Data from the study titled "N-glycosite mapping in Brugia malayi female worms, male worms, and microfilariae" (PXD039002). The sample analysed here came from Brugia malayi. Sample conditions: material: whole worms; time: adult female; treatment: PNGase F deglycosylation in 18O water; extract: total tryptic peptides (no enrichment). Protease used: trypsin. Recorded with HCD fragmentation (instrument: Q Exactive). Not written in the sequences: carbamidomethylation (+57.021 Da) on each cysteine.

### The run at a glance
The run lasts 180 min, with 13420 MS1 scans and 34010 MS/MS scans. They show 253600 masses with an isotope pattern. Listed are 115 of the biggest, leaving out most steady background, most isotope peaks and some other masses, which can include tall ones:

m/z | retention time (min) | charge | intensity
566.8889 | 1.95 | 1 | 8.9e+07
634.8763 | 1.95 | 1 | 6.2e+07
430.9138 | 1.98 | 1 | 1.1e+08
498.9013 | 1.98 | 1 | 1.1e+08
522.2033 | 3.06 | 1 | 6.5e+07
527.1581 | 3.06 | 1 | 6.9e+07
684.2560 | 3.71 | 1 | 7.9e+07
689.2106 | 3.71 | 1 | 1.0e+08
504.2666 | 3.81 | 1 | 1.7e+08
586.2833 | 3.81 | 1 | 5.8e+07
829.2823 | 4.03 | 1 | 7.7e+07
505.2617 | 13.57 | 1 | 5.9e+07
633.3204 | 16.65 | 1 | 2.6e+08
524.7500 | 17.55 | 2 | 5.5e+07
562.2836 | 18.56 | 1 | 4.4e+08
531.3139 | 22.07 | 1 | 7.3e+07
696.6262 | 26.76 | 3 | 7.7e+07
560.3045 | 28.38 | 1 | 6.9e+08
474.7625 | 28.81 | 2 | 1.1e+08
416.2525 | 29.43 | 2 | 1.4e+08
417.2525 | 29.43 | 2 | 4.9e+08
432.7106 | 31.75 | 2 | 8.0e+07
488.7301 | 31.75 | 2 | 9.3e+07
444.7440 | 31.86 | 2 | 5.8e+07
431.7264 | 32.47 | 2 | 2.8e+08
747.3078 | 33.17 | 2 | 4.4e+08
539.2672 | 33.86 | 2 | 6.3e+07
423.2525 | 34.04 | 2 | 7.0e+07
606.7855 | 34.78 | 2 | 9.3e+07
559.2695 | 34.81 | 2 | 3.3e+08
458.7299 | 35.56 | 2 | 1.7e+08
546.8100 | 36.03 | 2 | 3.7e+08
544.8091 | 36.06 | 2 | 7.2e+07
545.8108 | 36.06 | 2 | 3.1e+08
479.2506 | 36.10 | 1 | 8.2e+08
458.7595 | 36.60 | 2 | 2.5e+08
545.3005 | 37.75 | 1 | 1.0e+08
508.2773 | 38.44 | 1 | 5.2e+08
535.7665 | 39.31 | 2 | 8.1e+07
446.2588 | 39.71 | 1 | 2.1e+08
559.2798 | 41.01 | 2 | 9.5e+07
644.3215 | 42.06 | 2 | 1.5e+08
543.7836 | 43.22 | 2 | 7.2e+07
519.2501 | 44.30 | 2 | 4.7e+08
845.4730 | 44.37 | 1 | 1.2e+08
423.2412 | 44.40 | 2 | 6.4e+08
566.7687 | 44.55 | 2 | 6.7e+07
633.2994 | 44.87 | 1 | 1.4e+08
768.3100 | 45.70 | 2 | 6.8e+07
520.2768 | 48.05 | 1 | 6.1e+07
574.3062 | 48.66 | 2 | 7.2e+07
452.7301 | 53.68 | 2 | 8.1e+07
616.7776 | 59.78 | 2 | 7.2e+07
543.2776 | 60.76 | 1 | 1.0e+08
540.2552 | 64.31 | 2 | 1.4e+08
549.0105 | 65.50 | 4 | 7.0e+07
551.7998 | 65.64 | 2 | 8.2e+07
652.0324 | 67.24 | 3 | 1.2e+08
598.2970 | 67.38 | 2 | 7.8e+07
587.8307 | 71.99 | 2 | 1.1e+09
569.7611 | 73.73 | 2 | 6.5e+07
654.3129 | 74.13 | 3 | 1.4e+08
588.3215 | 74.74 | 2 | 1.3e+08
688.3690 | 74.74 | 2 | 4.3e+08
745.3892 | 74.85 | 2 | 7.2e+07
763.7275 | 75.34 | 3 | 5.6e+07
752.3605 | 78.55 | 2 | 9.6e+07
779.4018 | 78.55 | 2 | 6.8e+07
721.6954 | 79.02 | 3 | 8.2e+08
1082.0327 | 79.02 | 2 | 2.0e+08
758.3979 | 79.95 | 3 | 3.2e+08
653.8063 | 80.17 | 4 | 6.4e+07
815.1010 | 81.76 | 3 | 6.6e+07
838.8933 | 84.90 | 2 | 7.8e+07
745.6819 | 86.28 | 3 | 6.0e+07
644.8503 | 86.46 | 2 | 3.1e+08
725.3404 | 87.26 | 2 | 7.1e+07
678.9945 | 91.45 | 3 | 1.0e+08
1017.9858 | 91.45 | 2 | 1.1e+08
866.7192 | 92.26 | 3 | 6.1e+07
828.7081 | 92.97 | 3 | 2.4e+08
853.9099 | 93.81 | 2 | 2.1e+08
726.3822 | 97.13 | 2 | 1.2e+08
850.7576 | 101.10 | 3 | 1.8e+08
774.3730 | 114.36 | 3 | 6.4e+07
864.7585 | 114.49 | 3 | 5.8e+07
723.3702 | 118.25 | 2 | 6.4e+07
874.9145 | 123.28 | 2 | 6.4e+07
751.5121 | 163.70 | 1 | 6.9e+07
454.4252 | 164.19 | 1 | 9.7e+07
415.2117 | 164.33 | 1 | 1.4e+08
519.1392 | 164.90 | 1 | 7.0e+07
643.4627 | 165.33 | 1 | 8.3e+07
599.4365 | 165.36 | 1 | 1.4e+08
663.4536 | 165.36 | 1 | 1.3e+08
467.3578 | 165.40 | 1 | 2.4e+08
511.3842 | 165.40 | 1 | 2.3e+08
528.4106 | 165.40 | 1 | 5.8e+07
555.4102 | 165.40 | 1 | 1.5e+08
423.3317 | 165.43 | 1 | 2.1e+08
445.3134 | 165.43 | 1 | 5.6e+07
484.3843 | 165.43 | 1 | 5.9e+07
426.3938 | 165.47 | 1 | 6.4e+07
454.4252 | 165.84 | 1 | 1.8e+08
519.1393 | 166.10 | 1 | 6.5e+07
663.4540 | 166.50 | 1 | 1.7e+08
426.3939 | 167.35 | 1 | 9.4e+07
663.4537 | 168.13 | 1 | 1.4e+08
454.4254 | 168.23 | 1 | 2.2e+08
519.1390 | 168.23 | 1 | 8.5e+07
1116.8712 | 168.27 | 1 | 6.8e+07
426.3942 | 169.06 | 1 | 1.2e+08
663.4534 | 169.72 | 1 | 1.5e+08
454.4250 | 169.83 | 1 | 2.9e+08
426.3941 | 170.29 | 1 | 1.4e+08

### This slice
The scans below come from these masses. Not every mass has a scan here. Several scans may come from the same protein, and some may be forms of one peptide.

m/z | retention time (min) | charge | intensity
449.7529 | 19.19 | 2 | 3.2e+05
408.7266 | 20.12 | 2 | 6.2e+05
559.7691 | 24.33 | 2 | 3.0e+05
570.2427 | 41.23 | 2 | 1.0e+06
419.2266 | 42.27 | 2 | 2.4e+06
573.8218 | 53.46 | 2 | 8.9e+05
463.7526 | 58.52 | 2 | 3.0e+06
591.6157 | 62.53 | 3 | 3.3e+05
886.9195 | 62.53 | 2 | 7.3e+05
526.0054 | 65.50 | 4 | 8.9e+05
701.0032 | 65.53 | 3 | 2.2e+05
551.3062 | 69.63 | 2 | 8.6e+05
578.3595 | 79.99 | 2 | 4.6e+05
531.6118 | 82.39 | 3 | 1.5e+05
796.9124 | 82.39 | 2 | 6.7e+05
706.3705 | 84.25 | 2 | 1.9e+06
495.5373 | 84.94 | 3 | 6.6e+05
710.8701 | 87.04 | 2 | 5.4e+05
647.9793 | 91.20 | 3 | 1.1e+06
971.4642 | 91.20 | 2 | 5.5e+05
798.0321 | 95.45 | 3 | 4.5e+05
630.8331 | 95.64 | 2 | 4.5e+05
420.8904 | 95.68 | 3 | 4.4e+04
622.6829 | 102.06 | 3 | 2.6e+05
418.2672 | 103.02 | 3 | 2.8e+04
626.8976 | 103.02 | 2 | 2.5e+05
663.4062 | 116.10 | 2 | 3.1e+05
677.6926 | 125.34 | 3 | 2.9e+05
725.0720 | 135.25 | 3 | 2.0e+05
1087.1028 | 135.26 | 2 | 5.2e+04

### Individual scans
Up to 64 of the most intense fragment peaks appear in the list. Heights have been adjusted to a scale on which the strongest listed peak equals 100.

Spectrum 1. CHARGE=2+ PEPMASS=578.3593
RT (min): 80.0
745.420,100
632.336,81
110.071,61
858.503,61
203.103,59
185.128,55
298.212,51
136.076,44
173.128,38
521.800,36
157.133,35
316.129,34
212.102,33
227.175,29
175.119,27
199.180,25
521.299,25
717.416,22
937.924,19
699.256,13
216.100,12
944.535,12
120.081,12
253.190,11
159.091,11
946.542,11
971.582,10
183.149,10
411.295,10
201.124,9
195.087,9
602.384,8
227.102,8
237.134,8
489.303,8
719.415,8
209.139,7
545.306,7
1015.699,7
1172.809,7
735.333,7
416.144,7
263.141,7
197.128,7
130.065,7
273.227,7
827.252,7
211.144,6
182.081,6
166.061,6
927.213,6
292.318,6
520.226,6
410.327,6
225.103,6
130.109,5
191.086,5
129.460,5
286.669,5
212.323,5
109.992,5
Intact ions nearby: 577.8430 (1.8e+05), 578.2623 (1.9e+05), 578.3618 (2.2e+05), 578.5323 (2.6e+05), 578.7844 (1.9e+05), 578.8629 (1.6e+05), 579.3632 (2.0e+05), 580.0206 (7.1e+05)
Peak identities: y6+ = 745.420, y5+ = 632.336, y7+ = 858.503, b2+ = 185.128, b3+ = 298.212, a2+ = 157.133, y1+ = 175.119, y8+ = 971.582, b4+ = 411.295, y4+ = 545.306
ID: LAILISQIER - near certain
From: BAG family molecular chaperone regulator 2 (Bma-unc-23, A0A4E9FMA6)

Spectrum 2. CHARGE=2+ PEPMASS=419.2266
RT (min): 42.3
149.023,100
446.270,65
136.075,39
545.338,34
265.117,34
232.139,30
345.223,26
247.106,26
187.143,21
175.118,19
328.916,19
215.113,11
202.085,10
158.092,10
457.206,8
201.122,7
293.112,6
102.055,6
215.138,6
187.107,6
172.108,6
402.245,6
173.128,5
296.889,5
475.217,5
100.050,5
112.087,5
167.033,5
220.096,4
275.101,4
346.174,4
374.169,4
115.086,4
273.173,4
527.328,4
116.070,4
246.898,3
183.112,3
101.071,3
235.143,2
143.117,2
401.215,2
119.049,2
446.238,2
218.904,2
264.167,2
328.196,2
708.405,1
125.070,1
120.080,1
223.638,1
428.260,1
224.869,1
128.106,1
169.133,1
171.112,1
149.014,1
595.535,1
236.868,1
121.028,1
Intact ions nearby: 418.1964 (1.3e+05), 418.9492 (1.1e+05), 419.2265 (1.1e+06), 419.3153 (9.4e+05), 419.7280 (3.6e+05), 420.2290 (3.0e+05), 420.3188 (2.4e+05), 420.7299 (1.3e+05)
Peak identities: y4+ = 446.270, immonium Y = 136.075, y5+ = 545.338, a2+ = 265.117, y2+ = 232.139, y3+ = 345.223, int. TI-CO = 187.143, y1+ = 175.118, y2-NH3+ = 215.113, y1-NH3+ = 158.092, int. VT = 201.122, b2+ = 293.112, a1+ = 102.055, int. TI = 215.138, int. VT-CO = 173.128, b4-H2O+ = 475.217, immonium R-NH3 = 112.087, b2-H2O+ = 275.101, b3-H2O+ = 374.169, y5++ = 273.173, y5-H2O+ = 527.328, int. VT-H2O = 183.112, int. IG-CO = 143.117, y5-H2O++ = 264.167, y3-NH3+ = 328.196, y6+ = 708.405, y4++ = 223.638, y4-H2O+ = 428.260, int. IG = 171.112
ID: EYVTIGR - near certain
From: BMA-TTR-48 (bma-ttr-47, A0A0H5SPU8)

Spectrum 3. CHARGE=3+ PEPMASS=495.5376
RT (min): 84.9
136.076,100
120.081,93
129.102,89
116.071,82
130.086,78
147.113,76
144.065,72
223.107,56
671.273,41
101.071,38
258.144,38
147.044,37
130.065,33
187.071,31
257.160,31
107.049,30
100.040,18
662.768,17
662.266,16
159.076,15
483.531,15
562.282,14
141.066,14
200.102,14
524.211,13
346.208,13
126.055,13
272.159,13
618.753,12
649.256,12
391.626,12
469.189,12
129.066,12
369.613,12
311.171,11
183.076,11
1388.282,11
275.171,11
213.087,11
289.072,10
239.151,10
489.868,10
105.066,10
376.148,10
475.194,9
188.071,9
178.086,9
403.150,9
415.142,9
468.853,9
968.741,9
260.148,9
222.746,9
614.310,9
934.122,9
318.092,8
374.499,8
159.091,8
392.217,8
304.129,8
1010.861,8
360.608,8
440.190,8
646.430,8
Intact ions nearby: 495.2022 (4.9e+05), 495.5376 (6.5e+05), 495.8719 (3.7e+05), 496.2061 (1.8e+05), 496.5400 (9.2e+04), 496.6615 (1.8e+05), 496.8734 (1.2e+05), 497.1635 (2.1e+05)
Peak identities: -
ID: unassigned

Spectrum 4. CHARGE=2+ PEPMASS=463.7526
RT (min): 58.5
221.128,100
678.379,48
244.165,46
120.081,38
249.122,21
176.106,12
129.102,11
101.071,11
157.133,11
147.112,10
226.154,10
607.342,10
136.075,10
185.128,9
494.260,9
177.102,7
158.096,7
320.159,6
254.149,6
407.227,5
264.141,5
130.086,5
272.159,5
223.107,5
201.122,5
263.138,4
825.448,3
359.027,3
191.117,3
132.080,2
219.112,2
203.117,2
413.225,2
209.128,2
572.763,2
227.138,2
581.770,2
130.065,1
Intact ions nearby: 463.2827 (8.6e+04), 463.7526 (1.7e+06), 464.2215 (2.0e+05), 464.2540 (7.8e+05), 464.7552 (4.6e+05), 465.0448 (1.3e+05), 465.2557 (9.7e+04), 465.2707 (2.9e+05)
Peak identities: a2+ = 221.128, y6+ = 678.379, y2+ = 244.165, immonium F = 120.081, b2+ = 249.122, y1-H2O+ = 129.102, int. AI-CO = 157.133, y1+ = 147.112, y2-H2O+ = 226.154, y5+ = 607.342, immonium Y = 136.075, int. AI = 185.128, y4+ = 494.260, b3+ = 320.159, int. AIS-H2O = 254.149, y3+ = 407.227, y1-NH3+ = 130.086, int. AIS = 272.159, int. IS = 201.122, y7+ = 825.448, int. FA-CO = 191.117, int. FA = 219.112, y7++ = 413.225, y2-NH3+ = 227.138
ID: TFAISYPK - near certain
From: BMA-TTR-48 (bma-ttr-47, A0A0H5SPU8)

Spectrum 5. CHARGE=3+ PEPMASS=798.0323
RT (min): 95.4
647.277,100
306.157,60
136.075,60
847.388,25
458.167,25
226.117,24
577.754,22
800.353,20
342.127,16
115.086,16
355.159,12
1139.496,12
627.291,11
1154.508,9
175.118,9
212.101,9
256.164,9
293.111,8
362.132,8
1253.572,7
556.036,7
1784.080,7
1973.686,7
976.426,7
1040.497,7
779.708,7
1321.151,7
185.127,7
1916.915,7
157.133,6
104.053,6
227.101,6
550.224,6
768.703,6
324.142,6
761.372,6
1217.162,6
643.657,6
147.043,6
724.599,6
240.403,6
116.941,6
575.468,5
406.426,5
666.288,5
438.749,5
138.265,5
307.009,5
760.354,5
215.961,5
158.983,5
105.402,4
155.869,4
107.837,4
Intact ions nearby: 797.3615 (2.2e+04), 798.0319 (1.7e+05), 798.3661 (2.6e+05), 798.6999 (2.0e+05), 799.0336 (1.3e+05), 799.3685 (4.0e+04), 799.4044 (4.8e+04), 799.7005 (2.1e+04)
Peak identities: y5+ = 647.277, y2+ = 306.157, immonium Y = 136.075, y7+ = 847.388, int. PGGMD = 458.167, int. PQ = 226.117, b9+ = 800.353, int. PED = 342.127, int. PQE = 355.159, y9+ = 1139.496, b12+ = 1154.508, y1+ = 175.118, int. PGG = 212.101, b3+ = 256.164, int. YE = 293.111, b13+ = 1253.572, y8+ = 976.426, b2+ = 185.127, a2+ = 157.133, immonium M = 104.053, int. PE = 227.101, y4+ = 550.224, y5++ = 324.142, y6+ = 760.354
ID: IAASPGGMDPQEVYESLPEDMR - near certain
From: Hsp90 chaperone protein kinase-targeting subunit (Bma-cdc-37, A0A0I9N9Q3)

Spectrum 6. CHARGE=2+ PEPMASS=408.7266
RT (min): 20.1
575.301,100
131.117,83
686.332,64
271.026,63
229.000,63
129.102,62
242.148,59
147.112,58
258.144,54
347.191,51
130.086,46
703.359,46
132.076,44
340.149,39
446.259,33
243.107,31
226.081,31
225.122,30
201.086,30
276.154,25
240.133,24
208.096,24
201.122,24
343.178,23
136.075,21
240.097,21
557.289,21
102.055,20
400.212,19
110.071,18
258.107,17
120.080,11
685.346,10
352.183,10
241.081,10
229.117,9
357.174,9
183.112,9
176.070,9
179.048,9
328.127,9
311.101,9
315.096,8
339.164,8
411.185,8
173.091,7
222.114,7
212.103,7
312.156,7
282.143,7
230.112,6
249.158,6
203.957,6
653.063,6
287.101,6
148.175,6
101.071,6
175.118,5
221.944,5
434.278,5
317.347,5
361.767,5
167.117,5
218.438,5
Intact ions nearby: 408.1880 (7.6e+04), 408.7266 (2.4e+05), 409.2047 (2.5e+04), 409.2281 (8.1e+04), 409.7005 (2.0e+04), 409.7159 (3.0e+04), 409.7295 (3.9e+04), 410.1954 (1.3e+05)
Peak identities: y5+ = 575.301, y6-NH3+ = 686.332, y1-H2O+ = 129.102, b2+ = 242.148, y1+ = 147.112, y2-H2O+ = 258.144, y3+ = 347.191, y1-NH3+ = 130.086, y6+ = 703.359, y4+ = 446.259, b2-NH3+ = 225.122, int. AE = 201.086, y2+ = 276.154, int. EV-CO = 201.122, y6-H2O++ = 343.178, int. QE-H2O = 240.097, y5-H2O+ = 557.289, immonium E = 102.055, prec-NH3++ = 400.212, int. QE = 258.107, y6-H2O+ = 685.346, y6++ = 352.183, int. EV = 229.117, int. QEV = 357.174, int. QEV-H2O = 339.164, int. AE-CO = 173.091, int. QE-CO = 230.112, immonium Q = 101.071
ID: LQEVAEK - near certain
From: Hsp90 chaperone protein kinase-targeting subunit (Bma-cdc-37, A0A0I9N9Q3)

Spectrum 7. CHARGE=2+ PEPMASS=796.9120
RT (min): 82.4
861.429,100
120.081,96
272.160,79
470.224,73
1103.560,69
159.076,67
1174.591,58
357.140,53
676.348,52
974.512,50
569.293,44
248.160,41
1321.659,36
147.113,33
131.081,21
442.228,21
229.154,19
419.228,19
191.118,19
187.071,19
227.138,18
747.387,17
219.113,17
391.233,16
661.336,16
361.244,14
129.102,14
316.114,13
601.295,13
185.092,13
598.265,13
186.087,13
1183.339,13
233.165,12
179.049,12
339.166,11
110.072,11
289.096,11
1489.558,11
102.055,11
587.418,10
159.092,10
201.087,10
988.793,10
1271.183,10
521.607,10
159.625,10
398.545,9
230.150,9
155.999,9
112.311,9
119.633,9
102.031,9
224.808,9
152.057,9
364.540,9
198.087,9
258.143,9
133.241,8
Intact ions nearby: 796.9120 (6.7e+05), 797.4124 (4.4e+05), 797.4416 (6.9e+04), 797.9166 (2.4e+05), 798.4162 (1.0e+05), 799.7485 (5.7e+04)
Peak identities: y8+ = 861.429, immonium F = 120.081, b3+ = 272.160, y10+ = 1103.560, b2+ = 159.076, y11+ = 1174.591, y6+ = 676.348, y2+ = 248.160, y12+ = 1321.659, y1+ = 147.113, a2+ = 131.081, b4+ = 419.228, int. FA-CO = 191.118, int. GE = 187.071, y7+ = 747.387, int. FA = 219.113, a4+ = 391.233, y12++ = 661.336, y3+ = 361.244, y1-H2O+ = 129.102, int. GEE = 316.114, b6-H2O+ = 601.295, int. NA = 186.087, immonium E = 102.055, int. AE = 201.087, y2-H2O+ = 230.150
ID: SALFAEINAGEEITK - near certain
From: CAP protein (Bm1_01905, A8NGC6)

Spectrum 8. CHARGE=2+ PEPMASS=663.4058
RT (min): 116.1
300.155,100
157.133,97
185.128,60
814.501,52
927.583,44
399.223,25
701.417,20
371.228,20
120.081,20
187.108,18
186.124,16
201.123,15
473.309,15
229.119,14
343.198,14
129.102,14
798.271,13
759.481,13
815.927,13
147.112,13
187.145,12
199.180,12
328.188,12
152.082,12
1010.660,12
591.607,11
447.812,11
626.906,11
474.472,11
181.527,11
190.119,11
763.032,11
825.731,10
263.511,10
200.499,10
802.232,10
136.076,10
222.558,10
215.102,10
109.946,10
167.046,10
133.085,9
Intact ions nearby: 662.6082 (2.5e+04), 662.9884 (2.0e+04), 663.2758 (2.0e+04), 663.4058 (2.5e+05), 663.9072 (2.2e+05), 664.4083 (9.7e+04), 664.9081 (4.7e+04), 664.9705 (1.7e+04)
Peak identities: b3+ = 300.155, a2+ = 157.133, b2+ = 185.128, y7+ = 814.501, y8+ = 927.583, b4+ = 399.223, y6+ = 701.417, a4+ = 371.228, int. DV-CO = 187.108, int. LD-CO = 201.123, y4+ = 473.309, int. LD = 229.119, y3-NH3+ = 343.198, y1-H2O+ = 129.102, y1+ = 147.112, int. LDV = 328.188, int. DV = 215.102
ID: ALDVLIEVLNVK - near certain
From: BMA-UGGT-1 (Bma-uggt-1, A0A0K0JDM9)

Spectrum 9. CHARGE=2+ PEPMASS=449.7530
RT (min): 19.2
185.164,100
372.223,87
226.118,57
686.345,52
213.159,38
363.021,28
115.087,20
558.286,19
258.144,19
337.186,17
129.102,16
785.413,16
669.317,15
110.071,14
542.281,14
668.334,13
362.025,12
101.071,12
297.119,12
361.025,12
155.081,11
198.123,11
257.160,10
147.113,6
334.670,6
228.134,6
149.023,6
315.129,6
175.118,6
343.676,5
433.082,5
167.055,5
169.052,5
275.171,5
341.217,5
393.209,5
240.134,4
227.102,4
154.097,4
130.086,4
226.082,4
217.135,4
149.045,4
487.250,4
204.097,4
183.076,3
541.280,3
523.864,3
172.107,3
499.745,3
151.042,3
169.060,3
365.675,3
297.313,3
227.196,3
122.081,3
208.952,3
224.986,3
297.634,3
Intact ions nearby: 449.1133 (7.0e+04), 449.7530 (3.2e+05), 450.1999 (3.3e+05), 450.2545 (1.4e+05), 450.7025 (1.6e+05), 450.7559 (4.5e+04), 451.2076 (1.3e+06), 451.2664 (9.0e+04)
Peak identities: a2+ = 185.164, y3+ = 372.223, int. PQ = 226.118, y6+ = 686.345, b2+ = 213.159, y5+ = 558.286, y2-NH3+ = 258.144, y1-H2O+ = 129.102, y7+ = 785.413, y6-NH3+ = 669.317, y6-H2O+ = 668.334, immonium Q = 101.071, int. PQ-CO = 198.123, y2-H2O+ = 257.160, y1+ = 147.113, y6-H2O++ = 334.670, int. VQ = 228.134, int. QAD = 315.129, y6++ = 343.676, y2+ = 275.171, b3+ = 341.217, y7++ = 393.209, y1-NH3+ = 130.086, y4+ = 487.250
ID: IVQADPQK - near certain
From: BMA-UGGT-1 (Bma-uggt-1, A0A0K0JDM9)

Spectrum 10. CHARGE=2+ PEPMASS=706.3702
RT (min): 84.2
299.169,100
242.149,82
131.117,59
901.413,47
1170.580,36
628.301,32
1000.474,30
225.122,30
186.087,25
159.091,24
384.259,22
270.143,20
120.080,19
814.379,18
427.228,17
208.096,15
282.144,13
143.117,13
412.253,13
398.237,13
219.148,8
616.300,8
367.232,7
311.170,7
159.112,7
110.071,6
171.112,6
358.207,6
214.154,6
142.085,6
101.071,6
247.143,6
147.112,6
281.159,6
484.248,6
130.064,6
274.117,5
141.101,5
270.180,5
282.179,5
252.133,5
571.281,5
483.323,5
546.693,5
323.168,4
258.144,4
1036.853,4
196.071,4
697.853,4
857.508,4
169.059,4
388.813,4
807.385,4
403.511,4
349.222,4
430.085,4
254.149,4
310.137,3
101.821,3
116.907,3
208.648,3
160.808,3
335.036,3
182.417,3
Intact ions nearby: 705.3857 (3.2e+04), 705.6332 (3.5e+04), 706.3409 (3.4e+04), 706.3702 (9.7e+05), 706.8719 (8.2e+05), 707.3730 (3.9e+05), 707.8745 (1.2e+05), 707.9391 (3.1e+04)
Peak identities: -
ID: unidentified

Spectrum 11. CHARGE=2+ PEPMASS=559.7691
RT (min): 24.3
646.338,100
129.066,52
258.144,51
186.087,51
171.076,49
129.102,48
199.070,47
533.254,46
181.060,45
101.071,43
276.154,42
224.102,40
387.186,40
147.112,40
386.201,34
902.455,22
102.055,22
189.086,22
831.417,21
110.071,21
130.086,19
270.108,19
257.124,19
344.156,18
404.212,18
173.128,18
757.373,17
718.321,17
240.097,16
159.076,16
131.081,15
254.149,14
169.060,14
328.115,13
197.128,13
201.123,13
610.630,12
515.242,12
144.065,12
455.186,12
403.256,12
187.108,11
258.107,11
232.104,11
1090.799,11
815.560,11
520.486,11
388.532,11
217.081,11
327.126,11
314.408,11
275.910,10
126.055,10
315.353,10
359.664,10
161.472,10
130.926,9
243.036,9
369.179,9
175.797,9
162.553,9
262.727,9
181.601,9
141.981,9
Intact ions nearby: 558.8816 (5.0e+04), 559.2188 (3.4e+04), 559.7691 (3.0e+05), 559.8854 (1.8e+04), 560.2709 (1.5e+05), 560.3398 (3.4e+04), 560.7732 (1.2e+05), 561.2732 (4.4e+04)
Peak identities: y5+ = 646.338, int. AG = 129.066, y2-H2O+ = 258.144, int. GQ = 186.087, y1-H2O+ = 129.102, b2-H2O+ = 199.070, y4+ = 533.254, immonium Q = 101.071, y2+ = 276.154, y3-NH3+ = 387.186, y1+ = 147.112, y3-H2O+ = 386.201, y8+ = 902.455, a1+ = 102.055, a2+ = 189.086, y7+ = 831.417, y1-NH3+ = 130.086, b3-H2O+ = 270.108, int. AGQ = 257.124, int. SAGQ = 344.156, y3+ = 404.212, y6-NH3+ = 757.373, int. EQ-H2O = 240.097, int. SA = 159.076, int. SA-CO = 131.081, y4-H2O+ = 515.242, b5-H2O+ = 455.186, int. EQ = 258.107, b2+ = 217.081, b4-H2O+ = 327.126
ID: ESAGQLEQEK - near certain
From: BAG family molecular chaperone regulator 2 (Bma-unc-23, A0A4E9FMA6)

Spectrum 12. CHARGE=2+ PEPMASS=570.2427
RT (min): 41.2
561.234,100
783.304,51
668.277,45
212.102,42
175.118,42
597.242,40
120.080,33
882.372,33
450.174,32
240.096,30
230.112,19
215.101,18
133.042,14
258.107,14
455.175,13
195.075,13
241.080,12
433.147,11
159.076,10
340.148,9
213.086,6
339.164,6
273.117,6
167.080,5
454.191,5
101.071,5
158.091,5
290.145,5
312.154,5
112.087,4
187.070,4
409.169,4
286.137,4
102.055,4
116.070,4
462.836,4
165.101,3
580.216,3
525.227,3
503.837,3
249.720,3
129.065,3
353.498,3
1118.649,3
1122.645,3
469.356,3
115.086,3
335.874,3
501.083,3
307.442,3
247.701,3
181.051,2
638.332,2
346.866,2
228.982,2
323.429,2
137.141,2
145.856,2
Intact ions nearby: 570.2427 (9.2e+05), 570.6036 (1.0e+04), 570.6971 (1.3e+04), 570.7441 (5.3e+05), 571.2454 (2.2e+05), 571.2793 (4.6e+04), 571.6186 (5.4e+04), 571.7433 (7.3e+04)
Peak identities: prec-H2O++ = 561.234, y6+ = 783.304, y5+ = 668.277, y1+ = 175.118, y4+ = 597.242, immonium F = 120.080, y7+ = 882.372, y3+ = 450.174, b2-H2O+ = 240.096, a2+ = 230.112, int. VD = 215.101, immonium C(cam) = 133.042, b2+ = 258.107, b4-NH3+ = 455.175, b2-NH3+ = 241.080, y3-NH3+ = 433.147, int. DA-CO = 159.076, b3-NH3+ = 340.148, b3-H2O+ = 339.164, y2-NH3+ = 273.117, b4-H2O+ = 454.191, a1+ = 101.071, y1-NH3+ = 158.091, y2+ = 290.145, immonium R-NH3 = 112.087, int. DA = 187.070, int. VDA = 286.137, immonium E = 102.055, y4-NH3+ = 580.216, b5-H2O+ = 525.227
ID: QEVDAFCDR - near certain
From: Hsp90 chaperone protein kinase-targeting subunit (Bma-cdc-37, A0A0I9N9Q3)

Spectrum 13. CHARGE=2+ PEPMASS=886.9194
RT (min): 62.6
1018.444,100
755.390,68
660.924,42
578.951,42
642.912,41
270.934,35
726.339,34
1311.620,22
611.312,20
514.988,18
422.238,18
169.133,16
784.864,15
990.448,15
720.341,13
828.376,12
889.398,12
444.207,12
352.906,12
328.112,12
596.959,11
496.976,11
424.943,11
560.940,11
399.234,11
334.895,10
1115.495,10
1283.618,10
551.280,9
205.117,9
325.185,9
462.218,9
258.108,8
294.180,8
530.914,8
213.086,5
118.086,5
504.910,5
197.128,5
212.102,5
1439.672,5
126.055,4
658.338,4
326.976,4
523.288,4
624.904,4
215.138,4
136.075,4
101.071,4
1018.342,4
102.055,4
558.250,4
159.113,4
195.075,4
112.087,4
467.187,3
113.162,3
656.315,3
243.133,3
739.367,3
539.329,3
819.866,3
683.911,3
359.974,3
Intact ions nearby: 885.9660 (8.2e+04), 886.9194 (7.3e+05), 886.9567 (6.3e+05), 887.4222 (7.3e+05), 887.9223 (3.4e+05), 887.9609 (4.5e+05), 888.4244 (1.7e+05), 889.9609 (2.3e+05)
Peak identities: b8+ = 1018.444, y7+ = 755.390, b6+ = 726.339, b11+ = 1311.620, b5+ = 611.312, int. PPVQ = 422.238, int. PV-CO = 169.133, b13++ = 784.864, a8+ = 990.448, b12++ = 720.341, b14++ = 828.376, b7+ = 889.398, y4-H2O+ = 444.207, int. PDD = 328.112, b3+ = 399.234, b9+ = 1115.495, a11+ = 1283.618, int. PPVQE = 551.280, y2+ = 205.117, int. PVQ = 325.185, y4+ = 462.218, int. QE = 258.108, int. PPV = 294.180, int. PD = 213.086, y1+ = 118.086, int. PV = 197.128, b12+ = 1439.672, y6+ = 658.338, a2+ = 215.138, immonium Y = 136.075, immonium Q = 101.071, immonium E = 102.055, b9++ = 558.250, immonium R-NH3 = 112.087, b11++ = 656.315, b2+ = 243.133, b14-NH3++ = 819.866
ID: IERPDDYEPPVQESV - near certain
From: Small ribosomal subunit protein eS1 (Bma-rps-1, A8PJ38)

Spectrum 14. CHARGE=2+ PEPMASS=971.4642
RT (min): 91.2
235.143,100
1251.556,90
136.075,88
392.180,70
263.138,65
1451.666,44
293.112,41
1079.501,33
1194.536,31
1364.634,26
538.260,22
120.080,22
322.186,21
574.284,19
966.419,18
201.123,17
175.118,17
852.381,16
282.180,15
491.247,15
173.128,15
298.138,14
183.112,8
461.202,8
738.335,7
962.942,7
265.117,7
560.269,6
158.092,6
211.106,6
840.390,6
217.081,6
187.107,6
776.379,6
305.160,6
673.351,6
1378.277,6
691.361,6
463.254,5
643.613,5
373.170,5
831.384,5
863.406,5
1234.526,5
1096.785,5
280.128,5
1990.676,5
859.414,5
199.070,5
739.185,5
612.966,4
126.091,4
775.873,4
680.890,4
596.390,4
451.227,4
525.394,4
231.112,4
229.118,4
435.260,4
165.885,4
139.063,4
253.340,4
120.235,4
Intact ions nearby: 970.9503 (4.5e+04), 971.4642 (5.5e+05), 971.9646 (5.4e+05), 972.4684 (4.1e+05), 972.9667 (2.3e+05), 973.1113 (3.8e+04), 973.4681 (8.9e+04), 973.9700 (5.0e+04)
Peak identities: a2+ = 235.143, y11+ = 1251.556, immonium Y = 136.075, b3+ = 392.180, b2+ = 263.138, y13+ = 1451.666, int. YE = 293.112, y9+ = 1079.501, y10+ = 1194.536, y12+ = 1364.634, y4+ = 538.260, immonium F = 120.080, y2+ = 322.186, y8+ = 966.419, int. SL = 201.123, y1+ = 175.118, y7+ = 852.381, b4+ = 491.247, int. SL-CO = 173.128, int. SL-H2O = 183.112, y6+ = 738.335, prec-NH3++ = 962.942, int. YE-CO = 265.117, b5-H2O+ = 560.269, y1-NH3+ = 158.092, int. EV-H2O = 211.106, y15++ = 840.390, int. ES = 217.081, int. VS = 187.107, y14++ M+1 = 776.379, y2-NH3+ = 305.160, b6-H2O+ = 673.351, b6+ = 691.361, a4+ = 463.254, int. SLGD = 373.170, y15-H2O++ = 831.384, b8+ = 863.406, y11-NH3+ = 1234.526, int. ES-H2O = 199.070, y14++ = 775.873, y3+ = 451.227, int. EV = 229.118
ID: VYEVSLGDLNNAESEFR - near certain
From: Small ribosomal subunit protein eS1 (Bma-rps-1, A8PJ38)

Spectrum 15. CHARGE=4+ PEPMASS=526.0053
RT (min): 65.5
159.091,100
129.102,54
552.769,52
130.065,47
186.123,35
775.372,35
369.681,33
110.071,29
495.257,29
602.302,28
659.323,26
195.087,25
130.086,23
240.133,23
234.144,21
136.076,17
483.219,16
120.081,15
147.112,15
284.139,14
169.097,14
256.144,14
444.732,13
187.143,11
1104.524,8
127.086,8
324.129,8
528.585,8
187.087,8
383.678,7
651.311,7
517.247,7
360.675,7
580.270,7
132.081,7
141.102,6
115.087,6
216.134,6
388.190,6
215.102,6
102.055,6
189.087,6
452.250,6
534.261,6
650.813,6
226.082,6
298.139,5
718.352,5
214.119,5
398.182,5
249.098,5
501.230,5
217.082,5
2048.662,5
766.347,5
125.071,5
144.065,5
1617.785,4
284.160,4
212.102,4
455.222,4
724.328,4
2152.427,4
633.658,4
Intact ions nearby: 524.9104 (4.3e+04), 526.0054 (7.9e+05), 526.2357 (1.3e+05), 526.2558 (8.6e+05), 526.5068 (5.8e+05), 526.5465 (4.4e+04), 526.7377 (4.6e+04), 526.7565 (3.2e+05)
Peak identities: immonium W = 159.091, y1-H2O+ = 129.102, y10++ = 552.769, int. NV-CO = 186.123, y7+ = 775.372, immonium H = 110.071, y9++ = 495.257, y11++ = 602.302, y12++ = 659.323, int. GH = 195.087, y1-NH3+ = 130.086, b2-H2O+ = 240.133, y2+ = 234.144, b4-H2O+ = 483.219, immonium F = 120.081, y1+ = 147.112, int. PW = 284.139, int. PW-CO = 256.144, y8++ = 444.732, y10+ = 1104.524, int. GHE = 324.129, b6-H2O++ = 383.678, y12-NH3++ M+1 = 651.311, b5-H2O+ = 580.270, y2-H2O+ = 216.134, y7++ = 388.190, int. VD = 215.102, a1+ = 102.055, int. DT-CO = 189.087, y4+ = 452.250, y14+++ = 534.261, y12-NH3++ = 650.813, y6+ = 718.352, int. NV = 214.119, int. PWN = 398.182, b4+ = 501.230, int. DT = 217.082, b6-H2O+ = 766.347
ID: EKNEPWNVDTIGHEAFSK - near certain
From: Hsp90 chaperone protein kinase-targeting subunit (Bma-cdc-37, A0A0I9N9Q3)

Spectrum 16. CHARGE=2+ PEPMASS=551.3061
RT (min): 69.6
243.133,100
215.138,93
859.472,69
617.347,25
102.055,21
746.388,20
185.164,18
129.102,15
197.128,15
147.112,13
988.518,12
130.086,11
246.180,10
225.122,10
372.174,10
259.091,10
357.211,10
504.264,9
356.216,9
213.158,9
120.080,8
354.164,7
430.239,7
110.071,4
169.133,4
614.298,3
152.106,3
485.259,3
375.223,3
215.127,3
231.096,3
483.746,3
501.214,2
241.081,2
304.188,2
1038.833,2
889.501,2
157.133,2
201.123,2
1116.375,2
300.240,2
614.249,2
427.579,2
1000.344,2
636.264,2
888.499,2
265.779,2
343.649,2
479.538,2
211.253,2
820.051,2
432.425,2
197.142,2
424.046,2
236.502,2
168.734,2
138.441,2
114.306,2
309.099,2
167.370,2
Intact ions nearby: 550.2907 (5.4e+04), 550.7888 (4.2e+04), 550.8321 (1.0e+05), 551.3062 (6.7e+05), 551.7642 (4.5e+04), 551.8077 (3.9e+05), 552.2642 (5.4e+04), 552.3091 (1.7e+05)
Peak identities: b2+ = 243.133, a2+ = 215.138, y7+ = 859.472, y5+ = 617.347, immonium E = 102.055, y6+ = 746.388, y1-H2O+ = 129.102, y1+ = 147.112, y8+ = 988.518, y1-NH3+ = 130.086, y2+ = 246.180, b2-H2O+ = 225.122, int. ELE = 372.174, int. EE = 259.091, y3-H2O+ = 357.211, y4+ = 504.264, b3+ = 356.216, int. ELE-H2O = 354.164, y7++ = 430.239, b4+ = 485.259, y3+ = 375.223, int. EE-CO = 231.096, int. EIEE = 501.214, int. EE-H2O = 241.081
ID: LELEIEEVK - near certain
From: Hsp90 chaperone protein kinase-targeting subunit (Bma-cdc-37, A0A0I9N9Q3)

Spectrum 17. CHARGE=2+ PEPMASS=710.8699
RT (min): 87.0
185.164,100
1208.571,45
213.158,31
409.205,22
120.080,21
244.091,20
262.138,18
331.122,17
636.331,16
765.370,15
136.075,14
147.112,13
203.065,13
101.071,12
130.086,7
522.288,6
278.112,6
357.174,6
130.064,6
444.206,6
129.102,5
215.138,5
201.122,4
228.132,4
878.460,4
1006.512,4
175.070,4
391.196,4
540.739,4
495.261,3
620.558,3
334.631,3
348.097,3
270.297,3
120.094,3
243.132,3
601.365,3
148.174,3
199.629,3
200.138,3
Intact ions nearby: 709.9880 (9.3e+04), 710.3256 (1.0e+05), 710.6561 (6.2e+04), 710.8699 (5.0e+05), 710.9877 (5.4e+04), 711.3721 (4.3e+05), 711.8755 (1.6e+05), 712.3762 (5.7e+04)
Peak identities: a2+ = 185.164, y10+ = 1208.571, b2+ = 213.158, y3+ = 409.205, immonium F = 120.080, int. DQ = 244.091, y2+ = 262.138, int. SDQ = 331.122, y5+ = 636.331, y6+ = 765.370, y1+ = 147.112, int. SD = 203.065, immonium Q = 101.071, y1-NH3+ = 130.086, y4+ = 522.288, int. DQI = 357.174, int. ISDQ = 444.206, y1-H2O+ = 129.102, int. IE-CO = 215.138, int. IS = 201.122, int. NI = 228.132, y7+ = 878.460, y8+ = 1006.512, int. SD-CO = 175.070, y3-H2O+ = 391.196, int. IE = 243.132, int. NI-CO = 200.138
ID: VISDQIENIFDK - near certain
From: Dynein light intermediate chain (bma-dli-1, A0A1U7F3S8)

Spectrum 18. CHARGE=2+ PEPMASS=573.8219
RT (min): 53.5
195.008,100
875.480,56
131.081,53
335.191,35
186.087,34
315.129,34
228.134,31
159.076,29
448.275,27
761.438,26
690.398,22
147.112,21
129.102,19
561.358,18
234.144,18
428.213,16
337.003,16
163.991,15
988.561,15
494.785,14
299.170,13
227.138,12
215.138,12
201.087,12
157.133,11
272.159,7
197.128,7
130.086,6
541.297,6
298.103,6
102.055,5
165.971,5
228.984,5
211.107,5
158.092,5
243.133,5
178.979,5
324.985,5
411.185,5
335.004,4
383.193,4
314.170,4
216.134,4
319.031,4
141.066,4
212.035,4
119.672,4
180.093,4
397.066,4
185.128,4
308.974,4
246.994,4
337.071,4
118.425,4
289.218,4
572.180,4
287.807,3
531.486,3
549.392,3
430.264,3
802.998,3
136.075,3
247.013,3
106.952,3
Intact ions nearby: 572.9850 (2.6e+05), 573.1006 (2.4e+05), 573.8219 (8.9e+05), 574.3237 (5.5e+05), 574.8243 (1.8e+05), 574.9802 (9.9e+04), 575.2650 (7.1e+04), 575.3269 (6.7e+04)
Peak identities: y8+ = 875.480, a2+ = 131.081, y3+ = 335.191, int. NA = 186.087, int. NAE = 315.129, int. IN = 228.134, b2+ = 159.076, y4+ = 448.275, y7+ = 761.438, y6+ = 690.398, y1+ = 147.112, y1-H2O+ = 129.102, y5+ = 561.358, y2+ = 234.144, int. INAE = 428.213, y9+ = 988.561, y9++ = 494.785, int. AIN = 299.170, int. IT = 215.138, int. AE = 201.087, int. AI-CO = 157.133, b3+ = 272.159, int. IT-H2O = 197.128, y1-NH3+ = 130.086, immonium E = 102.055, int. NA-CO = 158.092, int. EI = 243.133, int. AEI = 314.170, y2-H2O+ = 216.134, b2-H2O+ = 141.066, int. AI = 185.128, y4-H2O+ = 430.264
ID: SAINAEIITSK - near certain
From: CAP protein (Bm1_01905, A8NGC6)

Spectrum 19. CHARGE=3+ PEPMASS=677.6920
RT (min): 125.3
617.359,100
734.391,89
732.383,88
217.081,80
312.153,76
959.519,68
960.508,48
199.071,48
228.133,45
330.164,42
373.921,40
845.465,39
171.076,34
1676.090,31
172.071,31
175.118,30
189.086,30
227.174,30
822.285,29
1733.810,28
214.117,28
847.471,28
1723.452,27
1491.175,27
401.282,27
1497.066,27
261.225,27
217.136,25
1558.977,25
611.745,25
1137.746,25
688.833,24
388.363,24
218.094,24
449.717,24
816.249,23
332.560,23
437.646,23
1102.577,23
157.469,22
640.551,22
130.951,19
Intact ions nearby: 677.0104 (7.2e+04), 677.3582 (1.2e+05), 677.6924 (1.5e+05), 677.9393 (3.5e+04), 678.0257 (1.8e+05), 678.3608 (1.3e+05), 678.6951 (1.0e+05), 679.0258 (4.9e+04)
Peak identities: y5+ = 617.359, y6+ = 732.383, b2+ = 217.081, b3-H2O+ = 312.153, y8+ = 959.519, b2-H2O+ = 199.071, int. IN = 228.133, b3+ = 330.164, y7+ = 845.465, int. GN = 172.071, y1+ = 175.118, a2+ = 189.086, int. LI = 227.174, int. NV = 214.117, y3+ = 401.282
ID: ESLINMLGNVNLDSELLR picked at isotope +1 - very likely
From: BAG family molecular chaperone regulator 2 (Bma-unc-23, A0A4E9FMA6)

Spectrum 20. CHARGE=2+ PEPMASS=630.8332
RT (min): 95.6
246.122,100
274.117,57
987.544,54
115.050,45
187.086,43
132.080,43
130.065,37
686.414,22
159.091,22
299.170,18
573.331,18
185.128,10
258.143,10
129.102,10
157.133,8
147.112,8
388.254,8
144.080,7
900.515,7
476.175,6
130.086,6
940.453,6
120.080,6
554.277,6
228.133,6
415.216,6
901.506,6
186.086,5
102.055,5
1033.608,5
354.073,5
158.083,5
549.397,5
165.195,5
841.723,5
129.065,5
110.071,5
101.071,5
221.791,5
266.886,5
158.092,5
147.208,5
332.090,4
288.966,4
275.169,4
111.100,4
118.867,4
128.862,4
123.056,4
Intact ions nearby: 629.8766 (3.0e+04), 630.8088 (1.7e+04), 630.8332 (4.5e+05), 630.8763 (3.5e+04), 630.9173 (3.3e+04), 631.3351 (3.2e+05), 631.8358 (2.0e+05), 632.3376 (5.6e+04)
Peak identities: a2+ = 246.122, b2+ = 274.117, y9+ = 987.544, y6+ = 686.414, immonium W = 159.091, int. LNA = 299.170, y5+ = 573.331, int. AL = 185.128, y2-NH3+ = 258.143, y1-H2O+ = 129.102, int. AL-CO = 157.133, y1+ = 147.112, y3+ = 388.254, y8+ = 900.515, b4+ = 476.175, y1-NH3+ = 130.086, int. LN = 228.133, int. SDVL = 415.216, int. NA = 186.086, immonium Q = 101.071, int. NA-CO = 158.092, y2+ = 275.169
ID: SWSDVLNALQK - near certain
From: CAP protein (Bm1_01905, A8NGC6)

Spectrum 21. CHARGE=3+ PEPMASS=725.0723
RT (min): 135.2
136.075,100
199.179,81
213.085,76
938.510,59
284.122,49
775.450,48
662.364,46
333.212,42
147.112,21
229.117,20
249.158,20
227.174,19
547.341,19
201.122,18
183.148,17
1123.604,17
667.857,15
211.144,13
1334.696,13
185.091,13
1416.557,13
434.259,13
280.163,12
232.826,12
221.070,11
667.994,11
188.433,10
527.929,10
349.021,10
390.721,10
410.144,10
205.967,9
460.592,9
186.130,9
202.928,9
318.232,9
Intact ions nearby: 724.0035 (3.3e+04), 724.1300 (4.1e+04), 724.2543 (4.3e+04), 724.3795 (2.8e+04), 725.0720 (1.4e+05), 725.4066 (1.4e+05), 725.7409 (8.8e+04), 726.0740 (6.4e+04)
Peak identities: immonium Y = 136.075, a2+ = 199.179, int. PD = 213.085, y8+ = 938.510, int. PDA = 284.122, y7+ = 775.450, y6+ = 662.364, y3+ = 333.212, y1+ = 147.112, int. LD = 229.117, b2+ = 227.174, y5+ = 547.341, int. LS = 201.122, int. PL-CO = 183.148, y12++ = 667.857, int. PL = 211.144, y12+ = 1334.696, int. SP = 185.091, y4+ = 434.259
ID: LILDSPLSPDALYLDLTSVK - very likely
From: BMA-UGGT-1 (Bma-uggt-1, A0A0K0JDM9)

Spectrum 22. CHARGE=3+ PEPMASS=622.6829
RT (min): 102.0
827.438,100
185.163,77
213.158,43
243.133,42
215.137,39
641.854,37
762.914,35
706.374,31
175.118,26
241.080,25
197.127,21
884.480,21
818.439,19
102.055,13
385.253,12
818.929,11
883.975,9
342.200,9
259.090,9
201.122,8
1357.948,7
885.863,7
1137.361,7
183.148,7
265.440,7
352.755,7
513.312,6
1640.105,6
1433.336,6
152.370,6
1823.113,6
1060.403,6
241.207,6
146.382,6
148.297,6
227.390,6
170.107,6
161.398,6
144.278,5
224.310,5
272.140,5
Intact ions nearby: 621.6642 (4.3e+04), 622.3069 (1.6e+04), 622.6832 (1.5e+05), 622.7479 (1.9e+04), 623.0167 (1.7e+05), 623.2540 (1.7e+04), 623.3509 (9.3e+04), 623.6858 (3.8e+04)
Peak identities: y13++ = 827.438, a2+ = 185.163, b2+ = 213.158, int. LE = 243.133, int. LE-CO = 215.137, y10++ = 641.854, y12++ = 762.914, y11++ = 706.374, y1+ = 175.118, int. EE-H2O = 241.080, y13-H2O++ = 818.439, immonium E = 102.055, y3+ = 385.253, y13-NH3++ = 818.929, y14++ = 883.975, b3+ = 342.200, int. EE = 259.090
ID: VLELEEELEQLRPLR - near certain
From: BMA-RILP-1 (bma-rilp-1, A0A0H5SA87)

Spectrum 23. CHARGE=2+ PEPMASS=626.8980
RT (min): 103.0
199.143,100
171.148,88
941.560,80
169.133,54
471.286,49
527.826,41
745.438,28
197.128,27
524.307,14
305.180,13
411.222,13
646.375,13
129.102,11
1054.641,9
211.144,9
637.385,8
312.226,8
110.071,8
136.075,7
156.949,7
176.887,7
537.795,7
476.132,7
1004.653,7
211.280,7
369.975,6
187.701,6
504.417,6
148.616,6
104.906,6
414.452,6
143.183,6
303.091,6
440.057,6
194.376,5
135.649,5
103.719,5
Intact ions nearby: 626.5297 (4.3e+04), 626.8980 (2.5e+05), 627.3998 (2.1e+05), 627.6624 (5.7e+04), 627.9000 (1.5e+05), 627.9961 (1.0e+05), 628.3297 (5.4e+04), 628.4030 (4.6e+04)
Peak identities: b2+ = 199.143, a2+ = 171.148, y9+ = 941.560, int. PV-CO = 169.133, y9++ = 471.286, y10++ = 527.826, y7+ = 745.438, int. PV = 197.128, int. PVVDL = 524.307, y3+ = 305.180, int. PVVD = 411.222, y6+ = 646.375, y1-H2O+ = 129.102, y10+ = 1054.641, int. LP = 211.144, int. PVVDLI = 637.385, b3+ = 312.226
ID: VVLPVVDLISAK - very likely
From: Bm6978 (bma-gly-8, A0A0H5SD77)

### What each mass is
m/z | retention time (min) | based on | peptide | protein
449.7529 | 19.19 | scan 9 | IVQADPQK | Bma-uggt-1
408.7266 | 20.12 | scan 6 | LQEVAEK | Bma-cdc-37
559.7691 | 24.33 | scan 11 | ESAGQLEQEK | Bma-unc-23
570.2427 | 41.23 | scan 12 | QEVDAFCDR | Bma-cdc-37
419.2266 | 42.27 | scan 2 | EYVTIGR | bma-ttr-47
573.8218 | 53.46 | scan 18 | SAINAEIITSK | CAP protein (A8NGC6)
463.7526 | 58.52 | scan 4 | TFAISYPK | bma-ttr-47
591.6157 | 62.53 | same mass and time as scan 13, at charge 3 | IERPDDYEPPVQESV | Bma-rps-1
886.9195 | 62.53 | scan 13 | IERPDDYEPPVQESV | Bma-rps-1
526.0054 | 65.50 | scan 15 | EKNEPWNVDTIGHEAFSK | Bma-cdc-37
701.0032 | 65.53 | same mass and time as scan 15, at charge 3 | EKNEPWNVDTIGHEAFSK | Bma-cdc-37
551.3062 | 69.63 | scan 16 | LELEIEEVK | Bma-cdc-37
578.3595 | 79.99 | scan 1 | LAILISQIER | Bma-unc-23
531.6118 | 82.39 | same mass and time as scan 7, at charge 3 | SALFAEINAGEEITK | CAP protein (A8NGC6)
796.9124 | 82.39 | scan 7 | SALFAEINAGEEITK | CAP protein (A8NGC6)
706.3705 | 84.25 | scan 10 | no label | -
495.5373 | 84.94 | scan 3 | no label | -
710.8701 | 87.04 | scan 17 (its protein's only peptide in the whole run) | VISDQIENIFDK | bma-dli-1 (rests on one peptide)
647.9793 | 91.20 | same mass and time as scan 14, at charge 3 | VYEVSLGDLNNAESEFR | Bma-rps-1
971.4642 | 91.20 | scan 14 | VYEVSLGDLNNAESEFR | Bma-rps-1
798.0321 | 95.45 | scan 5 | IAASPGGMDPQEVYESLPEDMR | Bma-cdc-37
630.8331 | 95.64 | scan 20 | SWSDVLNALQK | CAP protein (A8NGC6)
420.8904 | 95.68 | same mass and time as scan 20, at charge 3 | SWSDVLNALQK | CAP protein (A8NGC6)
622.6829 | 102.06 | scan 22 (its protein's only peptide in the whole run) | VLELEEELEQLRPLR | bma-rilp-1 (rests on one peptide)
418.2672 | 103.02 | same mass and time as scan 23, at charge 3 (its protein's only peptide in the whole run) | VVLPVVDLISAK | bma-gly-8 (rests on one peptide)
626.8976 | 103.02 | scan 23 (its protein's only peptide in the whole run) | VVLPVVDLISAK | bma-gly-8 (rests on one peptide)
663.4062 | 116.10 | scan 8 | ALDVLIEVLNVK | Bma-uggt-1
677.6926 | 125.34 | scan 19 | ESLINMLGNVNLDSELLR picked at isotope +1 | Bma-unc-23
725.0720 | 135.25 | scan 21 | LILDSPLSPDALYLDLTSVK | Bma-uggt-1
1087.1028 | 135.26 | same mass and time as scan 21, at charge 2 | LILDSPLSPDALYLDLTSVK | Bma-uggt-1

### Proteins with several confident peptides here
- Scans 1, 11 and 19: 3 peptides of BAG family molecular chaperone regulator 2 (Bma-unc-23, A0A4E9FMA6). These scans cover residues 42-69 and 163-172 of its 181 residues.
- Scans 2 and 4: 2 peptides of BMA-TTR-48 (bma-ttr-47, A0A0H5SPU8). These scans cover residues 112-126 of its 154 residues.
- Scans 5, 6, 12, 15 and 16: 5 peptides of Hsp90 chaperone protein kinase-targeting subunit (Bma-cdc-37, A0A0I9N9Q3). These scans cover residues 110-118, 135-152, 285-293, 318-339 and 350-356 of its 390 residues.
- Scans 7, 18 and 20: 3 peptides of CAP protein (Bm1_01905, A8NGC6). These scans cover residues 788-798, 859-873 and 1029-1039 of its 1081 residues.
- Scans 8, 9 and 21: 3 peptides of BMA-UGGT-1 (Bma-uggt-1, A0A0K0JDM9). These scans cover residues 323-330, 555-566 and 684-703 of its 1532 residues.
- Scans 13 and 14: 2 peptides of Small ribosomal subunit protein eS1 (Bma-rps-1, A8PJ38). These scans cover residues 63-79 and 243-257 of its 257 residues.